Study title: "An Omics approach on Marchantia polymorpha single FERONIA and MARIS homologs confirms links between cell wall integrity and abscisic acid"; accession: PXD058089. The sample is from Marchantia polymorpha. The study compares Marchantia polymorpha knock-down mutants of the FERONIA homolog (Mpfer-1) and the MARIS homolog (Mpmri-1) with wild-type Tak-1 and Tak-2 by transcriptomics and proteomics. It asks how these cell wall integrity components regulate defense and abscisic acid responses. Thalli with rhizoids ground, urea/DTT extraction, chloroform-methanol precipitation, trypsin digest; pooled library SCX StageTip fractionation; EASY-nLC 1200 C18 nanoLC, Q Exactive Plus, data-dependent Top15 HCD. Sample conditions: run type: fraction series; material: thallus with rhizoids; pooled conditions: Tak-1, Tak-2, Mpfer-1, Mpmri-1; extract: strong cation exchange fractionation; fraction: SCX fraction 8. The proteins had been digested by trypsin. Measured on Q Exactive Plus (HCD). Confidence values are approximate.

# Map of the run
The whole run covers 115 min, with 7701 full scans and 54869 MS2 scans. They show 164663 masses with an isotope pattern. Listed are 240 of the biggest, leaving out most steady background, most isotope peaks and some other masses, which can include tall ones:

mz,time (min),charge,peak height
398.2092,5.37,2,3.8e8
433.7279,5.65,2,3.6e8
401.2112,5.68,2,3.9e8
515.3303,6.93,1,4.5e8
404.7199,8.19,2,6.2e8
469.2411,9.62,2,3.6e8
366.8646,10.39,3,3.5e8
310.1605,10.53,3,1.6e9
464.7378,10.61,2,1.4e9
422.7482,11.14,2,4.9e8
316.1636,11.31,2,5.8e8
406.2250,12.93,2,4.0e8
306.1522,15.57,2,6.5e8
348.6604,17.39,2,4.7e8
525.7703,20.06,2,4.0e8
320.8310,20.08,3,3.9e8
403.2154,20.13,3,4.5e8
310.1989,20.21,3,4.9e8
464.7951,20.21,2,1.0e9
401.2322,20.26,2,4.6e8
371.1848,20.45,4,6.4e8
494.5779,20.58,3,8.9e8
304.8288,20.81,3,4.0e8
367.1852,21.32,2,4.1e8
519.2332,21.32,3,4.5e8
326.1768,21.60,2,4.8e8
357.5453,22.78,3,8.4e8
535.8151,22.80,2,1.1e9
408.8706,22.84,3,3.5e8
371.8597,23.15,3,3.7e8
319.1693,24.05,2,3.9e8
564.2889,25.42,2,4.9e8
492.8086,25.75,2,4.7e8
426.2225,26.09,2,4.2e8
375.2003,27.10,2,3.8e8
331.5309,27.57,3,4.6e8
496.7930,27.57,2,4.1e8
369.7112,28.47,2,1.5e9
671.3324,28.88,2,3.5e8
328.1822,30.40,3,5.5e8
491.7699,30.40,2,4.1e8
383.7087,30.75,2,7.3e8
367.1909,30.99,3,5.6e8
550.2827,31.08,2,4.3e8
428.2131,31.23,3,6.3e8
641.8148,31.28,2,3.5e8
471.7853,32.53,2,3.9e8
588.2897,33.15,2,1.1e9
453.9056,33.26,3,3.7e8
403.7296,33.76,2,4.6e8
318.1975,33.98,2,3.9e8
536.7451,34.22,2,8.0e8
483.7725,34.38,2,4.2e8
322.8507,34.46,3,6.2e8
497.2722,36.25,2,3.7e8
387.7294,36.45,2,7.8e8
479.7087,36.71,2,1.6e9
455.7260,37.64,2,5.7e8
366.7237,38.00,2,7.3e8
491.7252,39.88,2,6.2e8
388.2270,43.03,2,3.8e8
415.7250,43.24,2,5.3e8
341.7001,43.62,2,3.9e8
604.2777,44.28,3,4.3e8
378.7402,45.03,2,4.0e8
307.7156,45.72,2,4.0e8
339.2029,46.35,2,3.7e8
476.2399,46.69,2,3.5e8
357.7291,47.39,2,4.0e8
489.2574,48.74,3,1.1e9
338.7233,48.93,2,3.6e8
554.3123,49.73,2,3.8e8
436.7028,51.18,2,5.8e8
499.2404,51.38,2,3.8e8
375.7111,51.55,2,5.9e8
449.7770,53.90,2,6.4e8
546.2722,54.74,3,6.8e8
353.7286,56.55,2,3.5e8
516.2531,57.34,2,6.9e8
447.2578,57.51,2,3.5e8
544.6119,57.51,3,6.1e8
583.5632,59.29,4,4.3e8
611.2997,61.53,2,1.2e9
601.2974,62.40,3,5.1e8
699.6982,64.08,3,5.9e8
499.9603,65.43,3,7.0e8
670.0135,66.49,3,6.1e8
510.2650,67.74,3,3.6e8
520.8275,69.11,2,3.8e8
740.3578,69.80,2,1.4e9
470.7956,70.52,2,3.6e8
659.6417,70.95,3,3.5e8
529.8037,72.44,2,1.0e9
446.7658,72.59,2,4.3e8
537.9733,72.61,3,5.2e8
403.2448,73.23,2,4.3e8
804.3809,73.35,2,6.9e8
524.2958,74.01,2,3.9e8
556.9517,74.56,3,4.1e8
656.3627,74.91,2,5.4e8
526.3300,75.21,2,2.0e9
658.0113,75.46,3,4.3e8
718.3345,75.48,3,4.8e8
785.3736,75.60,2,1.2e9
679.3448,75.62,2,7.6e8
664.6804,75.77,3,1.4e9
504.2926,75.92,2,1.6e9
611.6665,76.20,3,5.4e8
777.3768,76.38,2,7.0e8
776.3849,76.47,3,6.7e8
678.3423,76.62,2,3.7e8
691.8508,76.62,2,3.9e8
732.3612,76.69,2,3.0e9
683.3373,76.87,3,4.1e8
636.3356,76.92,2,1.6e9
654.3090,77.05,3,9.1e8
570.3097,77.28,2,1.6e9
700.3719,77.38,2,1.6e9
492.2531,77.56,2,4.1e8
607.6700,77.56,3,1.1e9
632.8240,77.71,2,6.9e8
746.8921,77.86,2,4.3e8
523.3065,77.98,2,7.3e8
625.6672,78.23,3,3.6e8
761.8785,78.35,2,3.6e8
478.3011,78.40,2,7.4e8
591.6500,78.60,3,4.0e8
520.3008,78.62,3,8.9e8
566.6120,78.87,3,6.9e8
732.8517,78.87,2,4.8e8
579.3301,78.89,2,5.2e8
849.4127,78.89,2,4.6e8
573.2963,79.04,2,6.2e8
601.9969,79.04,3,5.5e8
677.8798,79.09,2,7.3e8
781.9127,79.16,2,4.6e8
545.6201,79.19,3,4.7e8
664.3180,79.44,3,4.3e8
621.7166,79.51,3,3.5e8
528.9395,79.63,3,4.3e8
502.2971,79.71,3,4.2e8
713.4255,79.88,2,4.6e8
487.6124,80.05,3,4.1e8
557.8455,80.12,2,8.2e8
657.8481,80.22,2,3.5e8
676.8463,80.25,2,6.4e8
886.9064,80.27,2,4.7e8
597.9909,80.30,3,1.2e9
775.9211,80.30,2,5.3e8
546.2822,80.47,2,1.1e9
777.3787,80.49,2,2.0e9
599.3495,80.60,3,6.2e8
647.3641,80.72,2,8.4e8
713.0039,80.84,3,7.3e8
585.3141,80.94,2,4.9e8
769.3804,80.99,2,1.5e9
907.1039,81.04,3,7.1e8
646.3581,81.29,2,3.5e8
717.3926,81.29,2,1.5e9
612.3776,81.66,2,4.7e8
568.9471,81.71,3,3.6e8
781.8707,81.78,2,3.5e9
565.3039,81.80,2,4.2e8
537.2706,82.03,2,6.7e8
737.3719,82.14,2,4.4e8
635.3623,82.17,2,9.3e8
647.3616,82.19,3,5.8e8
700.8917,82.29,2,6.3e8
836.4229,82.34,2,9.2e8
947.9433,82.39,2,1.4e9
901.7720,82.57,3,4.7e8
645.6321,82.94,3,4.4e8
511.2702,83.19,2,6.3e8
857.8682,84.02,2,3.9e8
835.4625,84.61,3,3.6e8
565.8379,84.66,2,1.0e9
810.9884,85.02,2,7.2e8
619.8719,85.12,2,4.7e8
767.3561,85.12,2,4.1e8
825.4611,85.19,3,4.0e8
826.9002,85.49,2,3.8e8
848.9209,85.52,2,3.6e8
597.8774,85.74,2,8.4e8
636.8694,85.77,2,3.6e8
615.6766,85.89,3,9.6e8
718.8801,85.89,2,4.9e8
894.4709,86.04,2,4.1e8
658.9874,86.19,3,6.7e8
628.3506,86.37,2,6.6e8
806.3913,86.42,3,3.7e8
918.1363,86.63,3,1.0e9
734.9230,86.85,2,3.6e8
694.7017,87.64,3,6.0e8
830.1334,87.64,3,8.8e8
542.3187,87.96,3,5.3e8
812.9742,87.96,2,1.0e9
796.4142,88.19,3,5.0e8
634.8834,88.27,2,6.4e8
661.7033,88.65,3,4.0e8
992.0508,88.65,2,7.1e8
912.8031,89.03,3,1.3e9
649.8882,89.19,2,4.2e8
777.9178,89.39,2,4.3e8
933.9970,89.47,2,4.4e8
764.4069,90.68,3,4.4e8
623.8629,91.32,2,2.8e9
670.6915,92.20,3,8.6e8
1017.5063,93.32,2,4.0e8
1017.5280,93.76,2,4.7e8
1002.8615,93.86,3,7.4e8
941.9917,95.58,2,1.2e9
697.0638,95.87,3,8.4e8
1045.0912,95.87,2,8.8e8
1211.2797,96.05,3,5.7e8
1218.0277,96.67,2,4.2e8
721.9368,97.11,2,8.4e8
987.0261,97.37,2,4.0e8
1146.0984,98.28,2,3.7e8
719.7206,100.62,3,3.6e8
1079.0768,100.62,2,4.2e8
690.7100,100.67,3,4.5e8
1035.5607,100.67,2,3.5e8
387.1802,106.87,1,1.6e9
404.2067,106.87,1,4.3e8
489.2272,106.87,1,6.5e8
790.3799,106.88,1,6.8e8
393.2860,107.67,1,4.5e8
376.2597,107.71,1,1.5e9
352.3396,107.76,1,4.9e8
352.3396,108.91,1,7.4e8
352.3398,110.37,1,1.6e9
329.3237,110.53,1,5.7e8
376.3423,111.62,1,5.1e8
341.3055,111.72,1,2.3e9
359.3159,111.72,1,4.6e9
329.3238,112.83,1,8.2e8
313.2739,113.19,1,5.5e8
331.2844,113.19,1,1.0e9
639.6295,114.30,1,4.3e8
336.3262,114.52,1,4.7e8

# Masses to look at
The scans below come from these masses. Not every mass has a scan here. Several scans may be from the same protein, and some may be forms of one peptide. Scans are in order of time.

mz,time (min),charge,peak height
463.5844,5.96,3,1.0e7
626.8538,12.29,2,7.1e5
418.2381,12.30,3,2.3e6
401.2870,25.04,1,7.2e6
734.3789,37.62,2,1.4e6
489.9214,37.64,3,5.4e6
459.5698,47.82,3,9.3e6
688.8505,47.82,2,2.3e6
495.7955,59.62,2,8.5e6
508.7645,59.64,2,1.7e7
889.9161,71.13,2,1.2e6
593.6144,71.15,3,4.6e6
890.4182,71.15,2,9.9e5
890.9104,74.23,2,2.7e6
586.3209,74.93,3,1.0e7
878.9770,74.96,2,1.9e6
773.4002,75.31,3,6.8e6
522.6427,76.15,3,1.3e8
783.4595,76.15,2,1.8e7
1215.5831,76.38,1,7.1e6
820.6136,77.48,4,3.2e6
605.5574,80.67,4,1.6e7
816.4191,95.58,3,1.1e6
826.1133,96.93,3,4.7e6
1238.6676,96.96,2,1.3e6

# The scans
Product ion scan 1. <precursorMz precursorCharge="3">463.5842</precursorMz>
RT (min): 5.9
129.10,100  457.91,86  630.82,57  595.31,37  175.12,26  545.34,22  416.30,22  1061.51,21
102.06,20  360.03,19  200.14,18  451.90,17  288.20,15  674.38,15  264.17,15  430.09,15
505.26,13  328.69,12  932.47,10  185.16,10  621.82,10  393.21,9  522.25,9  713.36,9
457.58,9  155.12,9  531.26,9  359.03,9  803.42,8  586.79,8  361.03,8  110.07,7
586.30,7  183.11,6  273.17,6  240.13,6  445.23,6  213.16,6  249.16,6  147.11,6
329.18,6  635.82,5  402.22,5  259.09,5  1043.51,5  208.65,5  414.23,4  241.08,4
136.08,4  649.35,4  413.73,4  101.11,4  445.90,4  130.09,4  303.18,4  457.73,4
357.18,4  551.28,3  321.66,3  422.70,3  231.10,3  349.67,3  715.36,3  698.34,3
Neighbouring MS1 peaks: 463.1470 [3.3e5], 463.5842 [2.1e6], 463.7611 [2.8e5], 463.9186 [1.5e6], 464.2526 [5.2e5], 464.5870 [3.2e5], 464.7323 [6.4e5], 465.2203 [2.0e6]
Marked peaks:
  147.11 y1
  416.30 y3
  208.65 y3++
  545.34 y4
  273.17 y4++
  674.38 y5
  715.36 b7
  422.70 b8++
  621.82 b11++
  129.10 y1-H2O
  130.09 y1-NH3
  200.14 y3-NH3++
  264.17 y4-H2O++
  328.69 y5-H2O++
  329.18 y5-NH3++
  349.67 b7-NH3++
  457.58 precursor-H2O+++
  457.91 precursor-NH3+++
  101.11 Imm-K
  102.06 Imm-E
First choice: DAAVRMAEERLK, probability 0.40
Protein: Uncharacterized protein (AXG93_1962s1670, A0A176WDP0), if the peptide is right

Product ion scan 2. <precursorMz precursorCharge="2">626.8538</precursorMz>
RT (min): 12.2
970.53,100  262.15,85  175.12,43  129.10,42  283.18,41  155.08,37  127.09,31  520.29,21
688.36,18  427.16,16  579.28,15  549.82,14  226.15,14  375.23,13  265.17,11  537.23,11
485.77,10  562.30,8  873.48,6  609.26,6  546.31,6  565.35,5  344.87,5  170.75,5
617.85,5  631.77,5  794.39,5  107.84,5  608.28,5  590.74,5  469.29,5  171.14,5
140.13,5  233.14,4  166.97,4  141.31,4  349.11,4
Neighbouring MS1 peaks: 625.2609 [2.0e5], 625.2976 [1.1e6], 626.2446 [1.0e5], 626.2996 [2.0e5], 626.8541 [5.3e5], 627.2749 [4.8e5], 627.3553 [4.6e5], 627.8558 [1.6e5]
Marked peaks:
  175.12 y1
  375.23 y3
  688.36 y6
  873.48 y8
  970.53 y9
  485.77 y9++
  549.82 y10++
  155.08 b2
  283.18 b3
  565.35 b6
  265.17 b3-H2O
  127.09 a2
  617.85 precursor-H2O++
  226.15 int. PK
First choice: GPKPGKPTDVTR, probability 0.99
Protein: Clathrin light chain (AXG93_3661s1410, A0A176VMV7)

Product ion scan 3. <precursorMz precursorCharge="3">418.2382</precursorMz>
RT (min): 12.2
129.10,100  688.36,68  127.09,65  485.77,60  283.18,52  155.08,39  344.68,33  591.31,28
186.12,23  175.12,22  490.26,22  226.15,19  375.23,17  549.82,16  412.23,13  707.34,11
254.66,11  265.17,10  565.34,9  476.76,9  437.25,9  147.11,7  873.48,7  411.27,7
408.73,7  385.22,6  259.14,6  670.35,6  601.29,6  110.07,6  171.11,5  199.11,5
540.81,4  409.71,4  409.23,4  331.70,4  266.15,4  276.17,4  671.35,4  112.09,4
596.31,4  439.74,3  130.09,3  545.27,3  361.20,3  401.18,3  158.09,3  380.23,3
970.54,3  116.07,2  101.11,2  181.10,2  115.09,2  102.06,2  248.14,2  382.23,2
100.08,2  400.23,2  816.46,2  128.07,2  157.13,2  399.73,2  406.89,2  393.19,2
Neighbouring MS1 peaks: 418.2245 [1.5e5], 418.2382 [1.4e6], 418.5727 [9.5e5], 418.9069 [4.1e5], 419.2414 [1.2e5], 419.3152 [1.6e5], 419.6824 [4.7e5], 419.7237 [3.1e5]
The same neutral mass as scan 2, at another charge and at about the same time. Recurring here: that scan's b6, y1, y3, y6, y8, y9, y9++ and y10++.
Marked peaks:
  175.12 y1
  276.17 y2
  375.23 y3
  490.26 y4
  591.31 y5
  688.36 y6
  344.68 y6++
  816.46 y7
  408.73 y7++
  873.48 y8
  970.54 y9
  485.77 y9++
  549.82 y10++
  155.08 b2
  283.18 b3
  380.23 b4
  437.25 b5
  565.34 b6
  331.70 b7++
  382.23 b8++
  439.74 b9++
  158.09 y1-NH3
  259.14 y2-NH3
  670.35 y6-H2O
  399.73 y7-H2O++
  476.76 y9-H2O++
  540.81 y10-H2O++
  265.17 b3-H2O
  266.15 b3-NH3
  127.09 a2
  412.23 precursor-H2O+++
  171.11 int. PT-CO
  181.10 int. PT-H2O
  186.12 int. GK
  199.11 int. PT
  226.15 int. PK
  411.27 int. KPGK
  596.31 int. PGKPTD
  101.11 Imm-K
  112.09 Imm-R-NH3
First choice: GPKPGKPTDVTR, probability 0.99
Protein: Clathrin light chain (AXG93_3661s1410, A0A176VMV7)

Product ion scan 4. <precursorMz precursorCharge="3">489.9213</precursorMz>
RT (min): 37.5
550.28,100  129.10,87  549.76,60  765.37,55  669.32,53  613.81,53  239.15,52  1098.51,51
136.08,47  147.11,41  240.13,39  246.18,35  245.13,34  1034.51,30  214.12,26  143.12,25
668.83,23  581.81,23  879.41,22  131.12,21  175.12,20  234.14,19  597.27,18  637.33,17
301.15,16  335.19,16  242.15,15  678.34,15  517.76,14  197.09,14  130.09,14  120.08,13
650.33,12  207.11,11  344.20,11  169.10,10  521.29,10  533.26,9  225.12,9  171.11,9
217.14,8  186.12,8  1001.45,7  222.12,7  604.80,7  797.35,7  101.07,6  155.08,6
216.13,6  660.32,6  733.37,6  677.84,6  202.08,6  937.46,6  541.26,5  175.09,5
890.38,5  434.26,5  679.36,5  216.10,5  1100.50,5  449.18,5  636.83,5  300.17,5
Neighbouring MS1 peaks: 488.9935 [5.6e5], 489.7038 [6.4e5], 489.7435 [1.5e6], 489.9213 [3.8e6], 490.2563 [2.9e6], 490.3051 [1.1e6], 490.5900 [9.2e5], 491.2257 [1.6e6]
Marked peaks:
  147.11 y1
  234.14 y2
  335.19 y3
  434.26 y4
  521.29 y5
  650.33 y6
  1001.45 y9
  1098.51 y10
  549.76 y10++
  613.81 y11++
  677.84 y12++
  242.15 b2
  517.76 b9++
  129.10 y1-H2O
  130.09 y1-NH3
  216.13 y2-H2O
  733.37 y7-CH4SO
  937.46 y9-CH4SO
  1034.51 y10-CH4SO
  581.81 y11-CH4SO++
  604.80 y11-H2O++
  668.83 y12-H2O++
  669.32 y12-NH3++
  225.12 b2-NH3
  449.18 int. PGFM[+15.9949]
  101.07 Imm-Q
  120.08 Imm-F
First choice: IQKPGFM[+15.9949]ESVTSK, probability 0.99
Protein: Uncharacterized protein (AXG93_1962s1670, A0A176WDP0)

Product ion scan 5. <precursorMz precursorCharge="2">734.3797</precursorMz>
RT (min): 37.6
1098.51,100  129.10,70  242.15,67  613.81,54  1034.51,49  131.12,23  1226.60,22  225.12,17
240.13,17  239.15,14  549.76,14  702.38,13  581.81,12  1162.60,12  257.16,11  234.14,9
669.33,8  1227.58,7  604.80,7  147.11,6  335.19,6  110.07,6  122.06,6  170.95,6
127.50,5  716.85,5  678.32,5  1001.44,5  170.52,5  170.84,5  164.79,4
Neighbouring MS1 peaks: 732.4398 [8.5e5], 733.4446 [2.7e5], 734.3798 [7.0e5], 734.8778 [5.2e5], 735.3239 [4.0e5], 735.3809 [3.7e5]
Same neutral mass as scan 4, in a different charge state and at about the same time. Shared peaks include that scan's b2, y1, y2, y3, y10, y10++ and y11++.
Marked peaks:
  147.11 y1
  234.14 y2
  335.19 y3
  1098.51 y10
  549.76 y10++
  1226.60 y11
  613.81 y11++
  242.15 b2
  129.10 y1-H2O
  1034.51 y10-CH4SO
  581.81 y11-CH4SO++
  604.80 y11-H2O++
  669.33 y12-NH3++
  225.12 b2-NH3
  702.38 precursor-CH4SO++
  257.16 int. QK
First choice: IQKPGFM[+15.9949]ESVTSK, probability 0.99
Protein: Uncharacterized protein (AXG93_1962s1670, A0A176WDP0)

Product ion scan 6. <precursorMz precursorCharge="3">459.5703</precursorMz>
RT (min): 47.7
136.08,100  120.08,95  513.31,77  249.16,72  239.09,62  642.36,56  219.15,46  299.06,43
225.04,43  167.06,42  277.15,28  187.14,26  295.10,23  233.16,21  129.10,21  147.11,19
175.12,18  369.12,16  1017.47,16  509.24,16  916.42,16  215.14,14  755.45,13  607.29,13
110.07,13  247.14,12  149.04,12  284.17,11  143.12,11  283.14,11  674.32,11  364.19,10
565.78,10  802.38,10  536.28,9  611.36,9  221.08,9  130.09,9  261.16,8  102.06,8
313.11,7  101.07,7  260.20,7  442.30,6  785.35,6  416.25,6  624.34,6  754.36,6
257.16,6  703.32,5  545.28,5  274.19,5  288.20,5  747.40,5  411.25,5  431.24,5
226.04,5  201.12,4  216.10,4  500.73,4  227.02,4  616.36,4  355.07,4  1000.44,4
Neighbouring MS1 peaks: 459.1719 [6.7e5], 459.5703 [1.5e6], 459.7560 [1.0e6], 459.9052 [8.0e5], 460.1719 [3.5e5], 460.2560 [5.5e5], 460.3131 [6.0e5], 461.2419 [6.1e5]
Marked peaks:
  147.11 y1
  284.17 y2
  431.24 y3
  545.28 y4
  674.32 y5
  802.38 y6
  916.42 y7
  1017.47 y8
  509.24 y8++
  565.78 y9++
  247.14 b2
  129.10 y1-H2O
  130.09 y1-NH3
  785.35 y6-NH3
  1000.44 y8-NH3
  500.73 y8-NH3++
  607.29 b10-NH3++
  219.15 a2
  101.07 Imm-Q
  102.06 Imm-E
  110.07 Imm-H
  120.08 Imm-F
First choice: VFLTNQENFHK, probability 0.99
Protein: Clathrin light chain (AXG93_3661s1410, A0A176VMV7)

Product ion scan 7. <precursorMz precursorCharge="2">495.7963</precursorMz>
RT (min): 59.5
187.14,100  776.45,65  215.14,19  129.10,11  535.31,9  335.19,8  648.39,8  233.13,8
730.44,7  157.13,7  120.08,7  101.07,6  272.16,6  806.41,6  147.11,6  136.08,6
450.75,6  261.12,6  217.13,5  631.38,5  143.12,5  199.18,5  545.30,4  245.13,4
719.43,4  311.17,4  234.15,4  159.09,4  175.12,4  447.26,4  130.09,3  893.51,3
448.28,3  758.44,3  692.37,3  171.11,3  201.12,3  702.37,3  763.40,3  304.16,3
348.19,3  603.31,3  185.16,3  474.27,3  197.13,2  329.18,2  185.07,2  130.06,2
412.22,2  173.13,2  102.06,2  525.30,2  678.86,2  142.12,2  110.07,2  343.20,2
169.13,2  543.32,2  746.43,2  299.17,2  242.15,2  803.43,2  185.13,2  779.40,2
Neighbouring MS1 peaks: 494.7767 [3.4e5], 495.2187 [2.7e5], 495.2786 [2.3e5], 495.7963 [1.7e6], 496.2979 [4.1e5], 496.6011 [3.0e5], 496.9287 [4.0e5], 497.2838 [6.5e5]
Marked peaks:
  147.11 y1
  234.15 y2
  335.19 y3
  448.28 y4
  535.31 y5
  648.39 y6
  719.43 y7
  776.45 y8
  215.14 b2
  272.16 b3
  343.20 b4
  543.32 b6
  129.10 y1-H2O
  130.09 y1-NH3
  758.44 y8-H2O
  197.13 b2-H2O
  525.30 b6-H2O
  187.14 a2
  143.12 int. LG-CO
  157.13 int. AL-CO
  171.11 int. LG
  173.13 int. LS-CO
  185.13 int. AL
  201.12 int. LS
  242.15 int. LGA
  329.18 int. GALS
First choice: TLGALSLTSK, probability 0.99
Protein: Uncharacterized protein (AXG93_1962s1670, A0A176WDP0)

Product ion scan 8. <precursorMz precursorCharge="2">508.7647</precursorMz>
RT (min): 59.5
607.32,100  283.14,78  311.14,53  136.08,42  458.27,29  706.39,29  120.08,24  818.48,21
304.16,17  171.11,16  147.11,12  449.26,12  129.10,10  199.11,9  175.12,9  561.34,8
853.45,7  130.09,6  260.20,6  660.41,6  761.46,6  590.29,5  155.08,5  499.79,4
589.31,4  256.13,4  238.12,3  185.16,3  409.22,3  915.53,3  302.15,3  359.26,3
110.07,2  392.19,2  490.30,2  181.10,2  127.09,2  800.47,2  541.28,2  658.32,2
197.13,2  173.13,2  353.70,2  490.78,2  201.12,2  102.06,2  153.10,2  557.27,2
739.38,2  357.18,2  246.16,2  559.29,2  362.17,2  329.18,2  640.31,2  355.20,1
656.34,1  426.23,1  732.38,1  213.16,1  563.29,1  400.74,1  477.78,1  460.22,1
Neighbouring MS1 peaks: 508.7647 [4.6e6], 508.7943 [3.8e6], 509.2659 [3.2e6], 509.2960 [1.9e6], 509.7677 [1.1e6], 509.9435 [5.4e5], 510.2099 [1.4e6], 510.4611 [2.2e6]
Marked peaks:
  175.12 y1
  246.16 y2
  409.22 y3
  607.32 y5
  304.16 y5++
  706.39 y6
  353.70 y6++
  853.45 y7
  311.14 b2
  589.31 y5-H2O
  590.29 b5-H2O
  283.14 a2
  197.13 int. VP
  362.17 int. PTY
  120.08 Imm-F
  136.08 Imm-Y
First choice: YFVPTYAR, probability 0.99
Protein: Uncharacterized protein (AXG93_1962s1670, A0A176WDP0)
Likely co-fragmented peptide: TPGTVAMVLK [z=2] - y1 147.11, b2 199.11, b3 256.13, y2 260.20, b4 357.18, y3 359.26, y4 490.30, y5 561.34, b7 658.32, y6 660.41, y7 761.46, y8 818.48, y9 915.53

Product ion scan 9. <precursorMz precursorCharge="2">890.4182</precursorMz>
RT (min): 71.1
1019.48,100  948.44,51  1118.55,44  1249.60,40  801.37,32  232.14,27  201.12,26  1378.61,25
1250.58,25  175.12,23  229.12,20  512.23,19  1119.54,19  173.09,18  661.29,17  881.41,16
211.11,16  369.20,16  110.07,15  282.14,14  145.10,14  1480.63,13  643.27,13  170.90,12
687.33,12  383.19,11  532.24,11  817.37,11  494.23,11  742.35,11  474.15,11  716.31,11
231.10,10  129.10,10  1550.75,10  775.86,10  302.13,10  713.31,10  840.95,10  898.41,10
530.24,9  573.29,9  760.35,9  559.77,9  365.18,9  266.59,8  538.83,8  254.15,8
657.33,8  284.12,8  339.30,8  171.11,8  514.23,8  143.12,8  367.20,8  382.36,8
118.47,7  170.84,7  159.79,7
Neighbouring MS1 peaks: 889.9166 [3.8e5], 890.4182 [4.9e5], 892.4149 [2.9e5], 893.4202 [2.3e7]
Marked peaks:
  175.12 y1
  232.14 y2
  369.20 y3
  573.29 y5
  687.33 y6
  801.37 y7
  948.44 y8
  1019.48 y9
  1118.55 y10
  559.77 y10++
  1249.60 y11
  1378.61 y12
  775.86 y14++
  229.12 b2
  530.24 b5
  661.29 b6
  760.35 b7
  211.11 b2-H2O
  282.14 b3-H2O
  383.19 b4-H2O
  512.23 b5-H2O
  643.27 b6-H2O
  742.35 b7-H2O
  201.12 a2
  881.41 precursor-NH3++
  145.10 int. AT-CO
  171.11 int. VA
  173.09 int. AT
  231.10 int. TE
  284.12 int. ATE-H2O
  302.13 int. ATE
  110.07 Imm-H
First choice: EVATEMVAFNNGFHGR via the M+1 peak, probability 0.99
Protein: Uncharacterized protein (AXG93_1962s1670, A0A176WDP0)

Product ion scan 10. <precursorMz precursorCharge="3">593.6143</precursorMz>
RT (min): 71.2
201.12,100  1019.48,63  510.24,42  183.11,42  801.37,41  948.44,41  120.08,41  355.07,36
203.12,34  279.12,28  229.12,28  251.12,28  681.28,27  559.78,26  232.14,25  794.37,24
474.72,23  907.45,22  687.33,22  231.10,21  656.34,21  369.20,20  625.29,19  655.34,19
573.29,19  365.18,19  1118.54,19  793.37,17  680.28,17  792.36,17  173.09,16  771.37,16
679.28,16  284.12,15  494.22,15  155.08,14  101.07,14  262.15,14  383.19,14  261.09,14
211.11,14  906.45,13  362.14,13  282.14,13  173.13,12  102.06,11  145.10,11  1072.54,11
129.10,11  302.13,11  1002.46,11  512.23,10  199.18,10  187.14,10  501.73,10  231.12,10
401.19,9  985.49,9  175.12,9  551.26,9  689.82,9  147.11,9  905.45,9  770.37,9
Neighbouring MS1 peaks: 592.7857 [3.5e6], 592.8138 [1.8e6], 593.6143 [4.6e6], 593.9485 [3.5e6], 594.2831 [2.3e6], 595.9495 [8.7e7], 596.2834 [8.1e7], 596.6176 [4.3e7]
Marked peaks:
  175.12 y1
  232.14 y2
  369.20 y3
  573.29 y5
  687.33 y6
  801.37 y7
  401.19 y7++
  948.44 y8
  474.72 y8++
  1019.48 y9
  510.24 y9++
  1118.54 y10
  559.78 y10++
  625.29 y11++
  689.82 y12++
  229.12 b2
  1002.46 y9-NH3
  501.73 y9-NH3++
  551.26 y10-NH3++
  211.11 b2-H2O
  282.14 b3-H2O
  383.19 b4-H2O
  512.23 b5-H2O
  102.06 a1
  201.12 a2
  145.10 int. AT-CO
  155.08 int. AT-H2O
  173.09 int. AT
  203.12 int. MV-CO
  231.10 int. TE
  231.12 int. MV
  261.09 int. EM
  284.12 int. ATE-H2O
  302.13 int. ATE
  362.14 int. TEM
  120.08 Imm-F
First choice: EVATEMVAFNNGFHGR, probability 0.99
Protein: Uncharacterized protein (AXG93_1962s1670, A0A176WDP0)

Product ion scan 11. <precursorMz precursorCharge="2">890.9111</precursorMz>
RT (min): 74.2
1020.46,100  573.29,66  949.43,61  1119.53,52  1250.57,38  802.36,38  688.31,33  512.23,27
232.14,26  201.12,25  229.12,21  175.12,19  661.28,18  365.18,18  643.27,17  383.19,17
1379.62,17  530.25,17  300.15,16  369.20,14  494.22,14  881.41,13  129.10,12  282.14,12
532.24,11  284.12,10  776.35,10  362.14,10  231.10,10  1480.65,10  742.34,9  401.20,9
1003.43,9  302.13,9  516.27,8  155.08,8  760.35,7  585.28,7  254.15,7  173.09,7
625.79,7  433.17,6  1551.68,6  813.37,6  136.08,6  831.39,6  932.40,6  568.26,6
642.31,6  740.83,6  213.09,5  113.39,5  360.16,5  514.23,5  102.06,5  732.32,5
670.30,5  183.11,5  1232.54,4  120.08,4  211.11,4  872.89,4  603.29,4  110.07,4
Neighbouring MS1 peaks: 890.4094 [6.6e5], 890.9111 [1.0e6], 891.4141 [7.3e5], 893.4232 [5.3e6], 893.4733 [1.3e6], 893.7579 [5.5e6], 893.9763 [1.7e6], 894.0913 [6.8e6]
Marked peaks:
  175.12 y1
  232.14 y2
  369.20 y3
  516.27 y4
  573.29 y5
  688.31 y6
  802.36 y7
  949.43 y8
  1020.46 y9
  1119.53 y10
  1250.57 y11
  625.79 y11++
  1379.62 y12
  1480.65 y13
  740.83 y13++
  1551.68 y14
  776.35 y14++
  229.12 b2
  300.15 b3
  401.20 b4
  530.25 b5
  661.28 b6
  760.35 b7
  831.39 b8
  932.40 y8-NH3
  1003.43 y9-NH3
  732.32 y13-NH3++
  211.11 b2-H2O
  282.14 b3-H2O
  383.19 b4-H2O
  512.23 b5-H2O
  643.27 b6-H2O
  742.34 b7-H2O
  102.06 a1
  201.12 a2
  881.41 precursor-H2O++
  155.08 int. AT-H2O
  173.09 int. AT
  213.09 int. TE-H2O
  231.10 int. TE
  284.12 int. ATE-H2O
  302.13 int. ATE
  360.16 int. EMV
  362.14 int. TEM
  433.17 int. ATEM
  110.07 Imm-H
  120.08 Imm-F
First choice: EVATEMVAFNN[+0.9840]GFHGR via the M+1 peak, probability 0.90
Protein: Uncharacterized protein (AXG93_1962s1670, A0A176WDP0)

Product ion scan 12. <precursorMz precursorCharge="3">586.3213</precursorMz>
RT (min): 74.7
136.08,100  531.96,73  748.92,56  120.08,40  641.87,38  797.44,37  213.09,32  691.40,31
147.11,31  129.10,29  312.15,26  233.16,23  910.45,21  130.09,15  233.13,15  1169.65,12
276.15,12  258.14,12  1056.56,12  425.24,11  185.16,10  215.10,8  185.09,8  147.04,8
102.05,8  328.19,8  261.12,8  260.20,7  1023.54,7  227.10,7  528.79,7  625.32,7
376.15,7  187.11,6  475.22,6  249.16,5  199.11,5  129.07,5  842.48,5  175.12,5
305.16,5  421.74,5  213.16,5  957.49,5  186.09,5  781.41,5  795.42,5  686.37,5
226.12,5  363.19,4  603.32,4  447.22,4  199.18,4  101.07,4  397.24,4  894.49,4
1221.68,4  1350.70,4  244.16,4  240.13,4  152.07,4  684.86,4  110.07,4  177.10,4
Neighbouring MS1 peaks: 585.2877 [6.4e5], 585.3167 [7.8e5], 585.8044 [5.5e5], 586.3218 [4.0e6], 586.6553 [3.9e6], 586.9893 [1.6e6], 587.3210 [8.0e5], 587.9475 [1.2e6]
Marked peaks:
  147.11 y1
  276.15 y2
  686.37 y6
  842.48 y7
  421.74 y7++
  957.49 y8
  1056.56 y9
  528.79 y9++
  1169.65 y10
  641.87 y11++
  691.40 y12++
  748.92 y13++
  797.44 y14++
  531.96 y14+++
  261.12 b2
  376.15 b3
  475.22 b4
  684.86 b12++
  129.10 y1-H2O
  130.09 y1-NH3
  258.14 y2-H2O
  1350.70 b12-H2O
  233.13 a2
  447.22 a4
  185.09 int. PD-CO
  185.16 int. VI-CO
  187.11 int. DV-CO
  199.11 int. PE-CO
  213.09 int. PD
  213.16 int. VI
  215.10 int. DV
  227.10 int. PE
  312.15 int. PDV
  328.19 int. DVI
  425.24 int. PDVI
  102.05 Imm-E
  136.08 Imm-Y
First choice: YPDVIIVDRPEAIEK, probability 0.99
Protein: ATP-grasp domain-containing protein (AXG93_1655s1050, A0A176W184)

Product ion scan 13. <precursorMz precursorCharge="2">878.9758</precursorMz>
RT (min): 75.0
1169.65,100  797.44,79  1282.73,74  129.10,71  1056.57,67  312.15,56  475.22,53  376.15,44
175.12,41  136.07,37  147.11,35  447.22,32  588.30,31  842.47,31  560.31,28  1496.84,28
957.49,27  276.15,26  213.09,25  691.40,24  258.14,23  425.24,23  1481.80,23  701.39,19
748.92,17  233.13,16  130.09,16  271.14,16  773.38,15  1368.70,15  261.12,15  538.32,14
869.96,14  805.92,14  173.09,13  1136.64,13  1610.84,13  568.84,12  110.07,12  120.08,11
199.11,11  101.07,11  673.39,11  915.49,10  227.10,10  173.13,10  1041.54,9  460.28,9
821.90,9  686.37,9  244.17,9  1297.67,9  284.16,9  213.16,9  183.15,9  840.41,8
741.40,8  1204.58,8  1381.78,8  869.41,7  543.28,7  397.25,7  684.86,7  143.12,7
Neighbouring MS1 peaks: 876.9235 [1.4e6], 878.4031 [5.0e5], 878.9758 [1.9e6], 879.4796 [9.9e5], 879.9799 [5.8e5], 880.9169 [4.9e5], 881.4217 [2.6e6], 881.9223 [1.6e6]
The same neutral mass as scan 12, in a different charge state and at about the same time. Recurring here: scan 12's y6, y7, y8, y9, y10, y12++, y13++ and y14++.
Marked peaks:
  147.11 y1
  276.15 y2
  460.28 y4
  686.37 y6
  842.47 y7
  957.49 y8
  1056.57 y9
  1169.65 y10
  1282.73 y11
  1381.78 y12
  691.40 y12++
  1496.84 y13
  748.92 y13++
  797.44 y14++
  261.12 b2
  376.15 b3
  475.22 b4
  588.30 b5
  701.39 b6
  915.49 b8
  1297.67 b11
  1368.70 b12
  684.86 b12++
  1481.80 b13
  741.40 b13++
  1610.84 b14
  805.92 b14++
  129.10 y1-H2O
  130.09 y1-NH3
  258.14 y2-H2O
  233.13 a2
  447.22 a4
  560.31 a5
  673.39 a6
  869.96 precursor-H2O++
  199.11 int. PE-CO
  213.09 int. PD
  213.16 int. VI
  227.10 int. PE
  312.15 int. PDV
  425.24 int. PDVI
  538.32 int. PDVII
  136.07 Imm-Y
First choice: YPDVIIVDRPEAIEK, probability 0.99
Protein: ATP-grasp domain-containing protein (AXG93_1655s1050, A0A176W184)

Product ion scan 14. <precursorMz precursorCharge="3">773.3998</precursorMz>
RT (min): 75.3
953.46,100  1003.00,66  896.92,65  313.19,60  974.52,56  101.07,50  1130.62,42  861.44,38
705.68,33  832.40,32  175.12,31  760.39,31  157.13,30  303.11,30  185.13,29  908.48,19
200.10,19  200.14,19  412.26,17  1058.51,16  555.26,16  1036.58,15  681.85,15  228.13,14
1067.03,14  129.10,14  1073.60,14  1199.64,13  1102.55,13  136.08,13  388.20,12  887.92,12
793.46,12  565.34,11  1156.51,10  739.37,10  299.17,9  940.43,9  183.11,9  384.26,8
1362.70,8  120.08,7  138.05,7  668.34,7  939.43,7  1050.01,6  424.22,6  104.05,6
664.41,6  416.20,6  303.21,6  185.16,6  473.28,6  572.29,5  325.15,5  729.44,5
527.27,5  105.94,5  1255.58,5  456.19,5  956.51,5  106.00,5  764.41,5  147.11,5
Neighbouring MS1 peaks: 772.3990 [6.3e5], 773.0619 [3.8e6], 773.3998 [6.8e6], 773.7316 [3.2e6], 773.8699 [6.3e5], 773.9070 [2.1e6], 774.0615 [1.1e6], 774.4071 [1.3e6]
Marked peaks:
  175.12 y1
  303.21 y2
  565.34 y4
  664.41 y5
  793.46 y6
  908.48 y7
  1036.58 y8
  1199.64 y9
  1362.70 y10
  681.85 y10++
  739.37 y11++
  832.40 y13++
  896.92 y14++
  953.46 y15++
  1003.00 y16++
  1067.03 y17++
  1102.55 y18++
  185.13 b2
  313.19 b3
  412.26 b4
  887.92 y14-H2O++
  1058.51 y17-NH3++
  157.13 a2
  384.26 a4
  200.10 int. AQ
  200.14 int. QV-CO
  228.13 int. QV
  299.17 int. AQV
  101.07 Imm-Q
  136.08 Imm-Y
First choice: LAQVIEDADYYKDEVYVKR via the M+1 peak, probability 0.99
Protein: Clathrin light chain (AXG93_3661s1410, A0A176VMV7)

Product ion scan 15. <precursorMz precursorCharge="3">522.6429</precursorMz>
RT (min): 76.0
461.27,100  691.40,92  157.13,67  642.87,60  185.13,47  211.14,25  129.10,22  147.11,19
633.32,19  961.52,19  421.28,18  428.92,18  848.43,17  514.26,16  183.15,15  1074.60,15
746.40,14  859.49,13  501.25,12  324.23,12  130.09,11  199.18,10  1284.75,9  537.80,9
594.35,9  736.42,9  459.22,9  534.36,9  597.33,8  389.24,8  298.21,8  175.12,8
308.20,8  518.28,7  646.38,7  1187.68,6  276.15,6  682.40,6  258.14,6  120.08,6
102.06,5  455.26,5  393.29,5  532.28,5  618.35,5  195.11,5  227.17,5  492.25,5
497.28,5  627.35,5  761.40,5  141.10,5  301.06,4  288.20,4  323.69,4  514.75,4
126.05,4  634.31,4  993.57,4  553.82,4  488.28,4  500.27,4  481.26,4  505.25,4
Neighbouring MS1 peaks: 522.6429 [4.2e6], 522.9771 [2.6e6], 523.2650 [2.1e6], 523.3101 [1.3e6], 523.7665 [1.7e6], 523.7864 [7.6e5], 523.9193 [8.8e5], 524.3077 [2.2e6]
Marked peaks:
  147.11 y1
  276.15 y2
  389.24 y3
  518.28 y4
  646.38 y5
  323.69 y5++
  761.40 y6
  848.43 y7
  961.52 y8
  481.26 y8++
  1074.60 y9
  537.80 y9++
  1187.68 y10
  594.35 y10++
  1284.75 y11
  642.87 y11++
  428.92 y11+++
  691.40 y12++
  461.27 y12+++
  185.13 b2
  129.10 y1-H2O
  130.09 y1-NH3
  258.14 y2-H2O
  500.27 y4-H2O
  501.25 y4-NH3
  682.40 y12-H2O++
  157.13 a2
  183.15 int. PL-CO
  195.11 int. PP
  199.18 int. LI-CO
  211.14 int. PL
  227.17 int. LI
  308.20 int. PPL
  324.23 int. PLI
  421.28 int. PPLI
  534.36 int. PPLII
  102.06 Imm-E
First choice: LAPPLIISDKELEK, probability 0.99
Protein: Uncharacterized protein (AXG93_1962s1670, A0A176WDP0)

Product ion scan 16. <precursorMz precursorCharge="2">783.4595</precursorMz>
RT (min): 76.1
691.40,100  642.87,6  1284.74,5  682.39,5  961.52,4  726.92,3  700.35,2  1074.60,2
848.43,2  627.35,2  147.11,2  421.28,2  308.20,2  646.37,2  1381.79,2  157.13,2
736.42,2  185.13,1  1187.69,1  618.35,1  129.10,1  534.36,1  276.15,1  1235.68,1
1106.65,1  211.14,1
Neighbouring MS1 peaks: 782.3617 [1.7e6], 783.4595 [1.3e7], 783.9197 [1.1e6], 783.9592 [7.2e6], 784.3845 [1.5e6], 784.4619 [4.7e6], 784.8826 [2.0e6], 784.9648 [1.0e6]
Same neutral mass as scan 15, at another charge and at about the same time. Recurring here: scan 15's y5, y7, y8, y9, y10, y11, y11++ and y12++.
Marked peaks:
  147.11 y1
  276.15 y2
  646.37 y5
  848.43 y7
  961.52 y8
  1074.60 y9
  1187.69 y10
  1284.74 y11
  642.87 y11++
  1381.79 y12
  691.40 y12++
  726.92 y13++
  185.13 b2
  129.10 y1-H2O
  682.39 y12-H2O++
  157.13 a2
  211.14 int. PL
  308.20 int. PPL
  421.28 int. PPLI
  534.36 int. PPLII
First choice: LAPPLIISDKELEK, probability 0.99
Protein: Uncharacterized protein (AXG93_1962s1670, A0A176WDP0)

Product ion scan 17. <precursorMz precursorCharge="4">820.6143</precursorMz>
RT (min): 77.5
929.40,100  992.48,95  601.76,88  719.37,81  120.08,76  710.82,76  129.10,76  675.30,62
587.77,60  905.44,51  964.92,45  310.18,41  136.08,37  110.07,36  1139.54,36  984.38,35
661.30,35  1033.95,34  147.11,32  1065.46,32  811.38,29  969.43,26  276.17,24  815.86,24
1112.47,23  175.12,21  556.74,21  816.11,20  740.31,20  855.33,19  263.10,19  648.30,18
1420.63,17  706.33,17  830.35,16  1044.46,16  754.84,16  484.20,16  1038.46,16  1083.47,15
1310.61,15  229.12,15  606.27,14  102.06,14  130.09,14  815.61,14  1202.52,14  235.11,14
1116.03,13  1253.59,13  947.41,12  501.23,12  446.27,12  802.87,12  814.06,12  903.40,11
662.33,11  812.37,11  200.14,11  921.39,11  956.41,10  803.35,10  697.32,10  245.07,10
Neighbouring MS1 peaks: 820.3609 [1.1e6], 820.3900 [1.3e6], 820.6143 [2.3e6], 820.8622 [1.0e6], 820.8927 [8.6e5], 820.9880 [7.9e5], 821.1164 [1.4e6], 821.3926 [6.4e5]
Marked peaks:
  147.11 y1
  310.18 y2
  740.31 y6
  855.33 y7
  984.38 y8
  1112.47 y9
  556.74 y9++
  606.27 y10++
  830.35 y14++
  929.40 y16++
  964.92 y17++
  1038.46 y18++
  263.10 b2
  1065.46 b9
  1202.52 b10
  601.76 b10++
  675.30 b11++
  1420.63 b12
  710.82 b12++
  969.43 b17++
  1033.95 b18++
  1083.47 b19++
  129.10 y1-H2O
  130.09 y1-NH3
  956.41 y17-NH3++
  903.40 b16-NH3++
  235.11 a2
  815.61 precursor-H2O++++
  815.86 precursor-NH3++++
  229.12 int. EV
  245.07 int. DE
  102.06 Imm-E
  110.07 Imm-H
  120.08 Imm-F
  136.08 Imm-Y
  816.11 precursor-NH3++++ isotope
First choice: FDESFRAPDHFAPTFGDEVKEDGEDEYK via the M+2 peak, probability 0.99
Protein: Clathrin light chain (AXG93_3661s1410, A0A176VMV7)

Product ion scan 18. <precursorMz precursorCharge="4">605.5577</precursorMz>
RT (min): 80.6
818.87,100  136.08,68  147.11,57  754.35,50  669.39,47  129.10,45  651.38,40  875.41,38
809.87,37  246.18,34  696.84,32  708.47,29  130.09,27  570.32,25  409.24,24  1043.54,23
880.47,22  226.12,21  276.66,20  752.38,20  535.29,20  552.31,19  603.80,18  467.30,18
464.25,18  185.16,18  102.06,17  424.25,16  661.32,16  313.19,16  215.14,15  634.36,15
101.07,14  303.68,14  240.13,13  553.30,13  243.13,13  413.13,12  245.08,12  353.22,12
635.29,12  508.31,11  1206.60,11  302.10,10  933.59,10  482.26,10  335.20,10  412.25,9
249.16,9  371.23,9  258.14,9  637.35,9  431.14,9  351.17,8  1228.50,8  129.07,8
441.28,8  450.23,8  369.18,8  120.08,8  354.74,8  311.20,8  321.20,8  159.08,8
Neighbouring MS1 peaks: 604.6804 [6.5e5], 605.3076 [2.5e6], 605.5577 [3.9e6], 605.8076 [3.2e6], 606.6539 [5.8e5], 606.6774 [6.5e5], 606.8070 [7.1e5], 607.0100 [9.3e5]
Marked peaks:
  147.11 y1
  246.18 y2
  409.24 y3
  508.31 y4
  637.35 y5
  752.38 y6
  880.47 y7
  1043.54 y8
  1206.60 y9
  603.80 y9++
  661.32 y10++
  696.84 y11++
  754.35 y12++
  818.87 y13++
  875.41 y14++
  258.14 b2
  371.23 b3
  570.32 b5
  669.39 b6
  335.20 b6++
  129.10 y1-H2O
  130.09 y1-NH3
  809.87 y13-H2O++
  240.13 b2-H2O
  353.22 b3-H2O
  424.25 b4-H2O
  552.31 b5-H2O
  553.30 b5-NH3
  276.66 b5-H2O++
  651.38 b6-H2O
  102.06 a1
  215.14 int. IE-CO
  243.13 int. IE
  245.08 int. ED
  302.10 int. DAD
  313.19 int. LAQ
  412.25 int. LAQV
  431.14 int. EDAD
  441.28 int. KLAQ
  101.07 Imm-Q
  136.08 Imm-Y
First choice: EKLAQVIEDADYYKDEVYVK via the M+1 peak, probability 0.99
Protein: Clathrin light chain (AXG93_3661s1410, A0A176VMV7)

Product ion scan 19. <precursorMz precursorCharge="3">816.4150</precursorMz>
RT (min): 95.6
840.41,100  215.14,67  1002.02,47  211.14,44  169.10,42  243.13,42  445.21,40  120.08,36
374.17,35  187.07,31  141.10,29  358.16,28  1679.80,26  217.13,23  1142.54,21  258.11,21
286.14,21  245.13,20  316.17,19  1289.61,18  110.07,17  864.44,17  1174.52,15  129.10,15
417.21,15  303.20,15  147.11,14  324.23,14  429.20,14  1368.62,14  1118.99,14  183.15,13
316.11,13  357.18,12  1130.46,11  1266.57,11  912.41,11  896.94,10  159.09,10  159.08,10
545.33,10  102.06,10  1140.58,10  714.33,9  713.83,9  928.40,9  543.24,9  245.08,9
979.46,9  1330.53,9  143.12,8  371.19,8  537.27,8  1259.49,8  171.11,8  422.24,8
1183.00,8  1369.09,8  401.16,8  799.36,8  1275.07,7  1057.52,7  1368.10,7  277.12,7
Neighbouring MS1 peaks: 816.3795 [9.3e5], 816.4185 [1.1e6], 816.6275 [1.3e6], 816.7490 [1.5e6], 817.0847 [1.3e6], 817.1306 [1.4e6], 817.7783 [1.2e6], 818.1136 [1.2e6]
Marked peaks:
  147.11 y1
  303.20 y3
  545.33 y5
  864.44 y8
  1142.54 y10
  1289.61 y11
  713.83 y12++
  1679.80 y15
  840.41 y15++
  896.94 y16++
  1002.02 y18++
  169.10 b2
  316.17 b3
  445.21 b4
  129.10 y1-H2O
  141.10 a2
  417.21 a4
  159.08 int. EG-CO
  183.15 int. PL-CO
  187.07 int. EG
  211.14 int. PL
  215.14 int. LE-CO
  217.13 int. PF-CO
  243.13 int. LE
  245.13 int. PF
  277.12 int. FE
  286.14 int. GDL
  324.23 int. PLI
  358.16 int. DLE
  374.17 int. PFE
  102.06 Imm-E
  110.07 Imm-H
  120.08 Imm-F
  714.33 y12++ isotope
First choice: APFEPLIPGVHFYDFGDLEGVK, probability 0.99
Protein: Uncharacterized protein (AXG93_1962s1670, A0A176WDP0)

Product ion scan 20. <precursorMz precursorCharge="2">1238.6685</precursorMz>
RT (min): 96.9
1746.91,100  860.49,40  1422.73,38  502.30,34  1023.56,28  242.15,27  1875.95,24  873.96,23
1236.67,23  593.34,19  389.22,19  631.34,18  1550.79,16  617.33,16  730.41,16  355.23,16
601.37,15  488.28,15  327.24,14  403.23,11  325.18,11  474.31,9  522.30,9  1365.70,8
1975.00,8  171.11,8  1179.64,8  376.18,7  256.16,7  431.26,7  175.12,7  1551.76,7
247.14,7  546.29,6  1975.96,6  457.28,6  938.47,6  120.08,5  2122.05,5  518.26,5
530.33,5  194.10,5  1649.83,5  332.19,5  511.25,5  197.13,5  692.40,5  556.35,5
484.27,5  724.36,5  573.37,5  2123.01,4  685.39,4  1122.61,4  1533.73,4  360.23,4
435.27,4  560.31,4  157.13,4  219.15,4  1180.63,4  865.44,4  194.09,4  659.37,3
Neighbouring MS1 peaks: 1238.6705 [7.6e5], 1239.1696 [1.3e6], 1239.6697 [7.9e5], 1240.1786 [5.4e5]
Marked peaks:
  175.12 y1
  435.27 y3
  522.30 y4
  593.34 y5
  692.40 y6
  860.49 y8
  1023.56 y9
  1179.64 y11
  1236.67 y12
  1365.70 y13
  1422.73 y14
  1550.79 y15
  1746.91 y17
  873.96 y17++
  1875.95 y18
  938.47 y18++
  1975.00 y19
  171.11 b2
  242.15 b3
  355.23 b4
  502.30 b5
  601.37 b6
  730.41 b7
  865.44 y17-NH3++
  327.24 a4
  474.31 a5
  573.37 a6
  197.13 int. PV
  219.15 int. FV-CO
  247.14 int. FV
  256.16 int. AAI
  325.18 int. PVQ
  332.19 int. AIF
  360.23 int. IFV
  376.18 int. FVE
  403.23 int. AAIF
  431.26 int. AIFV
  511.25 int. PVQGE
  120.08 Imm-F
First choice: VAAIFVEPVQGEGGVYPAVASFLR, probability 0.99
Protein: Uncharacterized protein (AXG93_1962s1670, A0A176WDP0)

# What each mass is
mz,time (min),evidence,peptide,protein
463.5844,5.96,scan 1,DAAVRMAEERLK (only a guess),"Uncharacterized protein (A0A176WDP0), if the peptide is right"
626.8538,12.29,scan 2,GPKPGKPTDVTR,Clathrin light chain (A0A176VMV7)
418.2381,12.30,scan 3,GPKPGKPTDVTR,Clathrin light chain (A0A176VMV7)
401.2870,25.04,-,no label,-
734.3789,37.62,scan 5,IQKPGFM[+15.9949]ESVTSK,Uncharacterized protein (A0A176WDP0)
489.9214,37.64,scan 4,IQKPGFM[+15.9949]ESVTSK,Uncharacterized protein (A0A176WDP0)
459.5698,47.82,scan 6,VFLTNQENFHK,Clathrin light chain (A0A176VMV7)
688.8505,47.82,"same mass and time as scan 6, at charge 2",VFLTNQENFHK,Clathrin light chain (A0A176VMV7)
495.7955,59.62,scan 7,TLGALSLTSK,Uncharacterized protein (A0A176WDP0)
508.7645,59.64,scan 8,YFVPTYAR,Uncharacterized protein (A0A176WDP0)
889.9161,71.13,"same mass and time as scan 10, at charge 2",EVATEMVAFNNGFHGR,Uncharacterized protein (A0A176WDP0)
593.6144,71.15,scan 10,EVATEMVAFNNGFHGR,Uncharacterized protein (A0A176WDP0)
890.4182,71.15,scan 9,EVATEMVAFNNGFHGR via the M+1 peak,Uncharacterized protein (A0A176WDP0)
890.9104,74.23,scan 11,EVATEMVAFNN[+0.9840]GFHGR via the M+1 peak,Uncharacterized protein (A0A176WDP0)
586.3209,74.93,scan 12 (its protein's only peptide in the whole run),YPDVIIVDRPEAIEK,ATP-grasp domain-containing protein (A0A176W184) (rests on one peptide)
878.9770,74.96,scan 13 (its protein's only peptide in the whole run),YPDVIIVDRPEAIEK,ATP-grasp domain-containing protein (A0A176W184) (rests on one peptide)
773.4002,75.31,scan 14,LAQVIEDADYYKDEVYVKR via the M+1 peak,Clathrin light chain (A0A176VMV7)
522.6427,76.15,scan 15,LAPPLIISDKELEK,Uncharacterized protein (A0A176WDP0)
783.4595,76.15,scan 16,LAPPLIISDKELEK,Uncharacterized protein (A0A176WDP0)
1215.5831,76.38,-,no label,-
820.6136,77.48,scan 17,FDESFRAPDHFAPTFGDEVKEDGEDEYK via the M+2 peak,Clathrin light chain (A0A176VMV7)
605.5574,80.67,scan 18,EKLAQVIEDADYYKDEVYVK via the M+1 peak,Clathrin light chain (A0A176VMV7)
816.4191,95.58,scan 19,APFEPLIPGVHFYDFGDLEGVK,Uncharacterized protein (A0A176WDP0)
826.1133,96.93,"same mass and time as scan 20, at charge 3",VAAIFVEPVQGEGGVYPAVASFLR,Uncharacterized protein (A0A176WDP0)
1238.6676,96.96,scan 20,VAAIFVEPVQGEGGVYPAVASFLR,Uncharacterized protein (A0A176WDP0)

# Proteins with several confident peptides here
- Scans 2, 3, 6, 14, 17 and 18: 5 peptides of Clathrin light chain (AXG93_3661s1410, A0A176VMV7). These scans cover residues 41-68, 184-204, 221-231 and 276-287 of its 388 residues.
- Scans 4, 5, 7, 8, 9, 10, 11, 15, 16, 19 and 20: 7 peptides of Uncharacterized protein (AXG93_1962s1670, A0A176WDP0). These scans cover residues 94-101, 220-245, 250-271, 279-302, 394-406 and 468-481 of its 495 residues. Scan 1 may belong here too.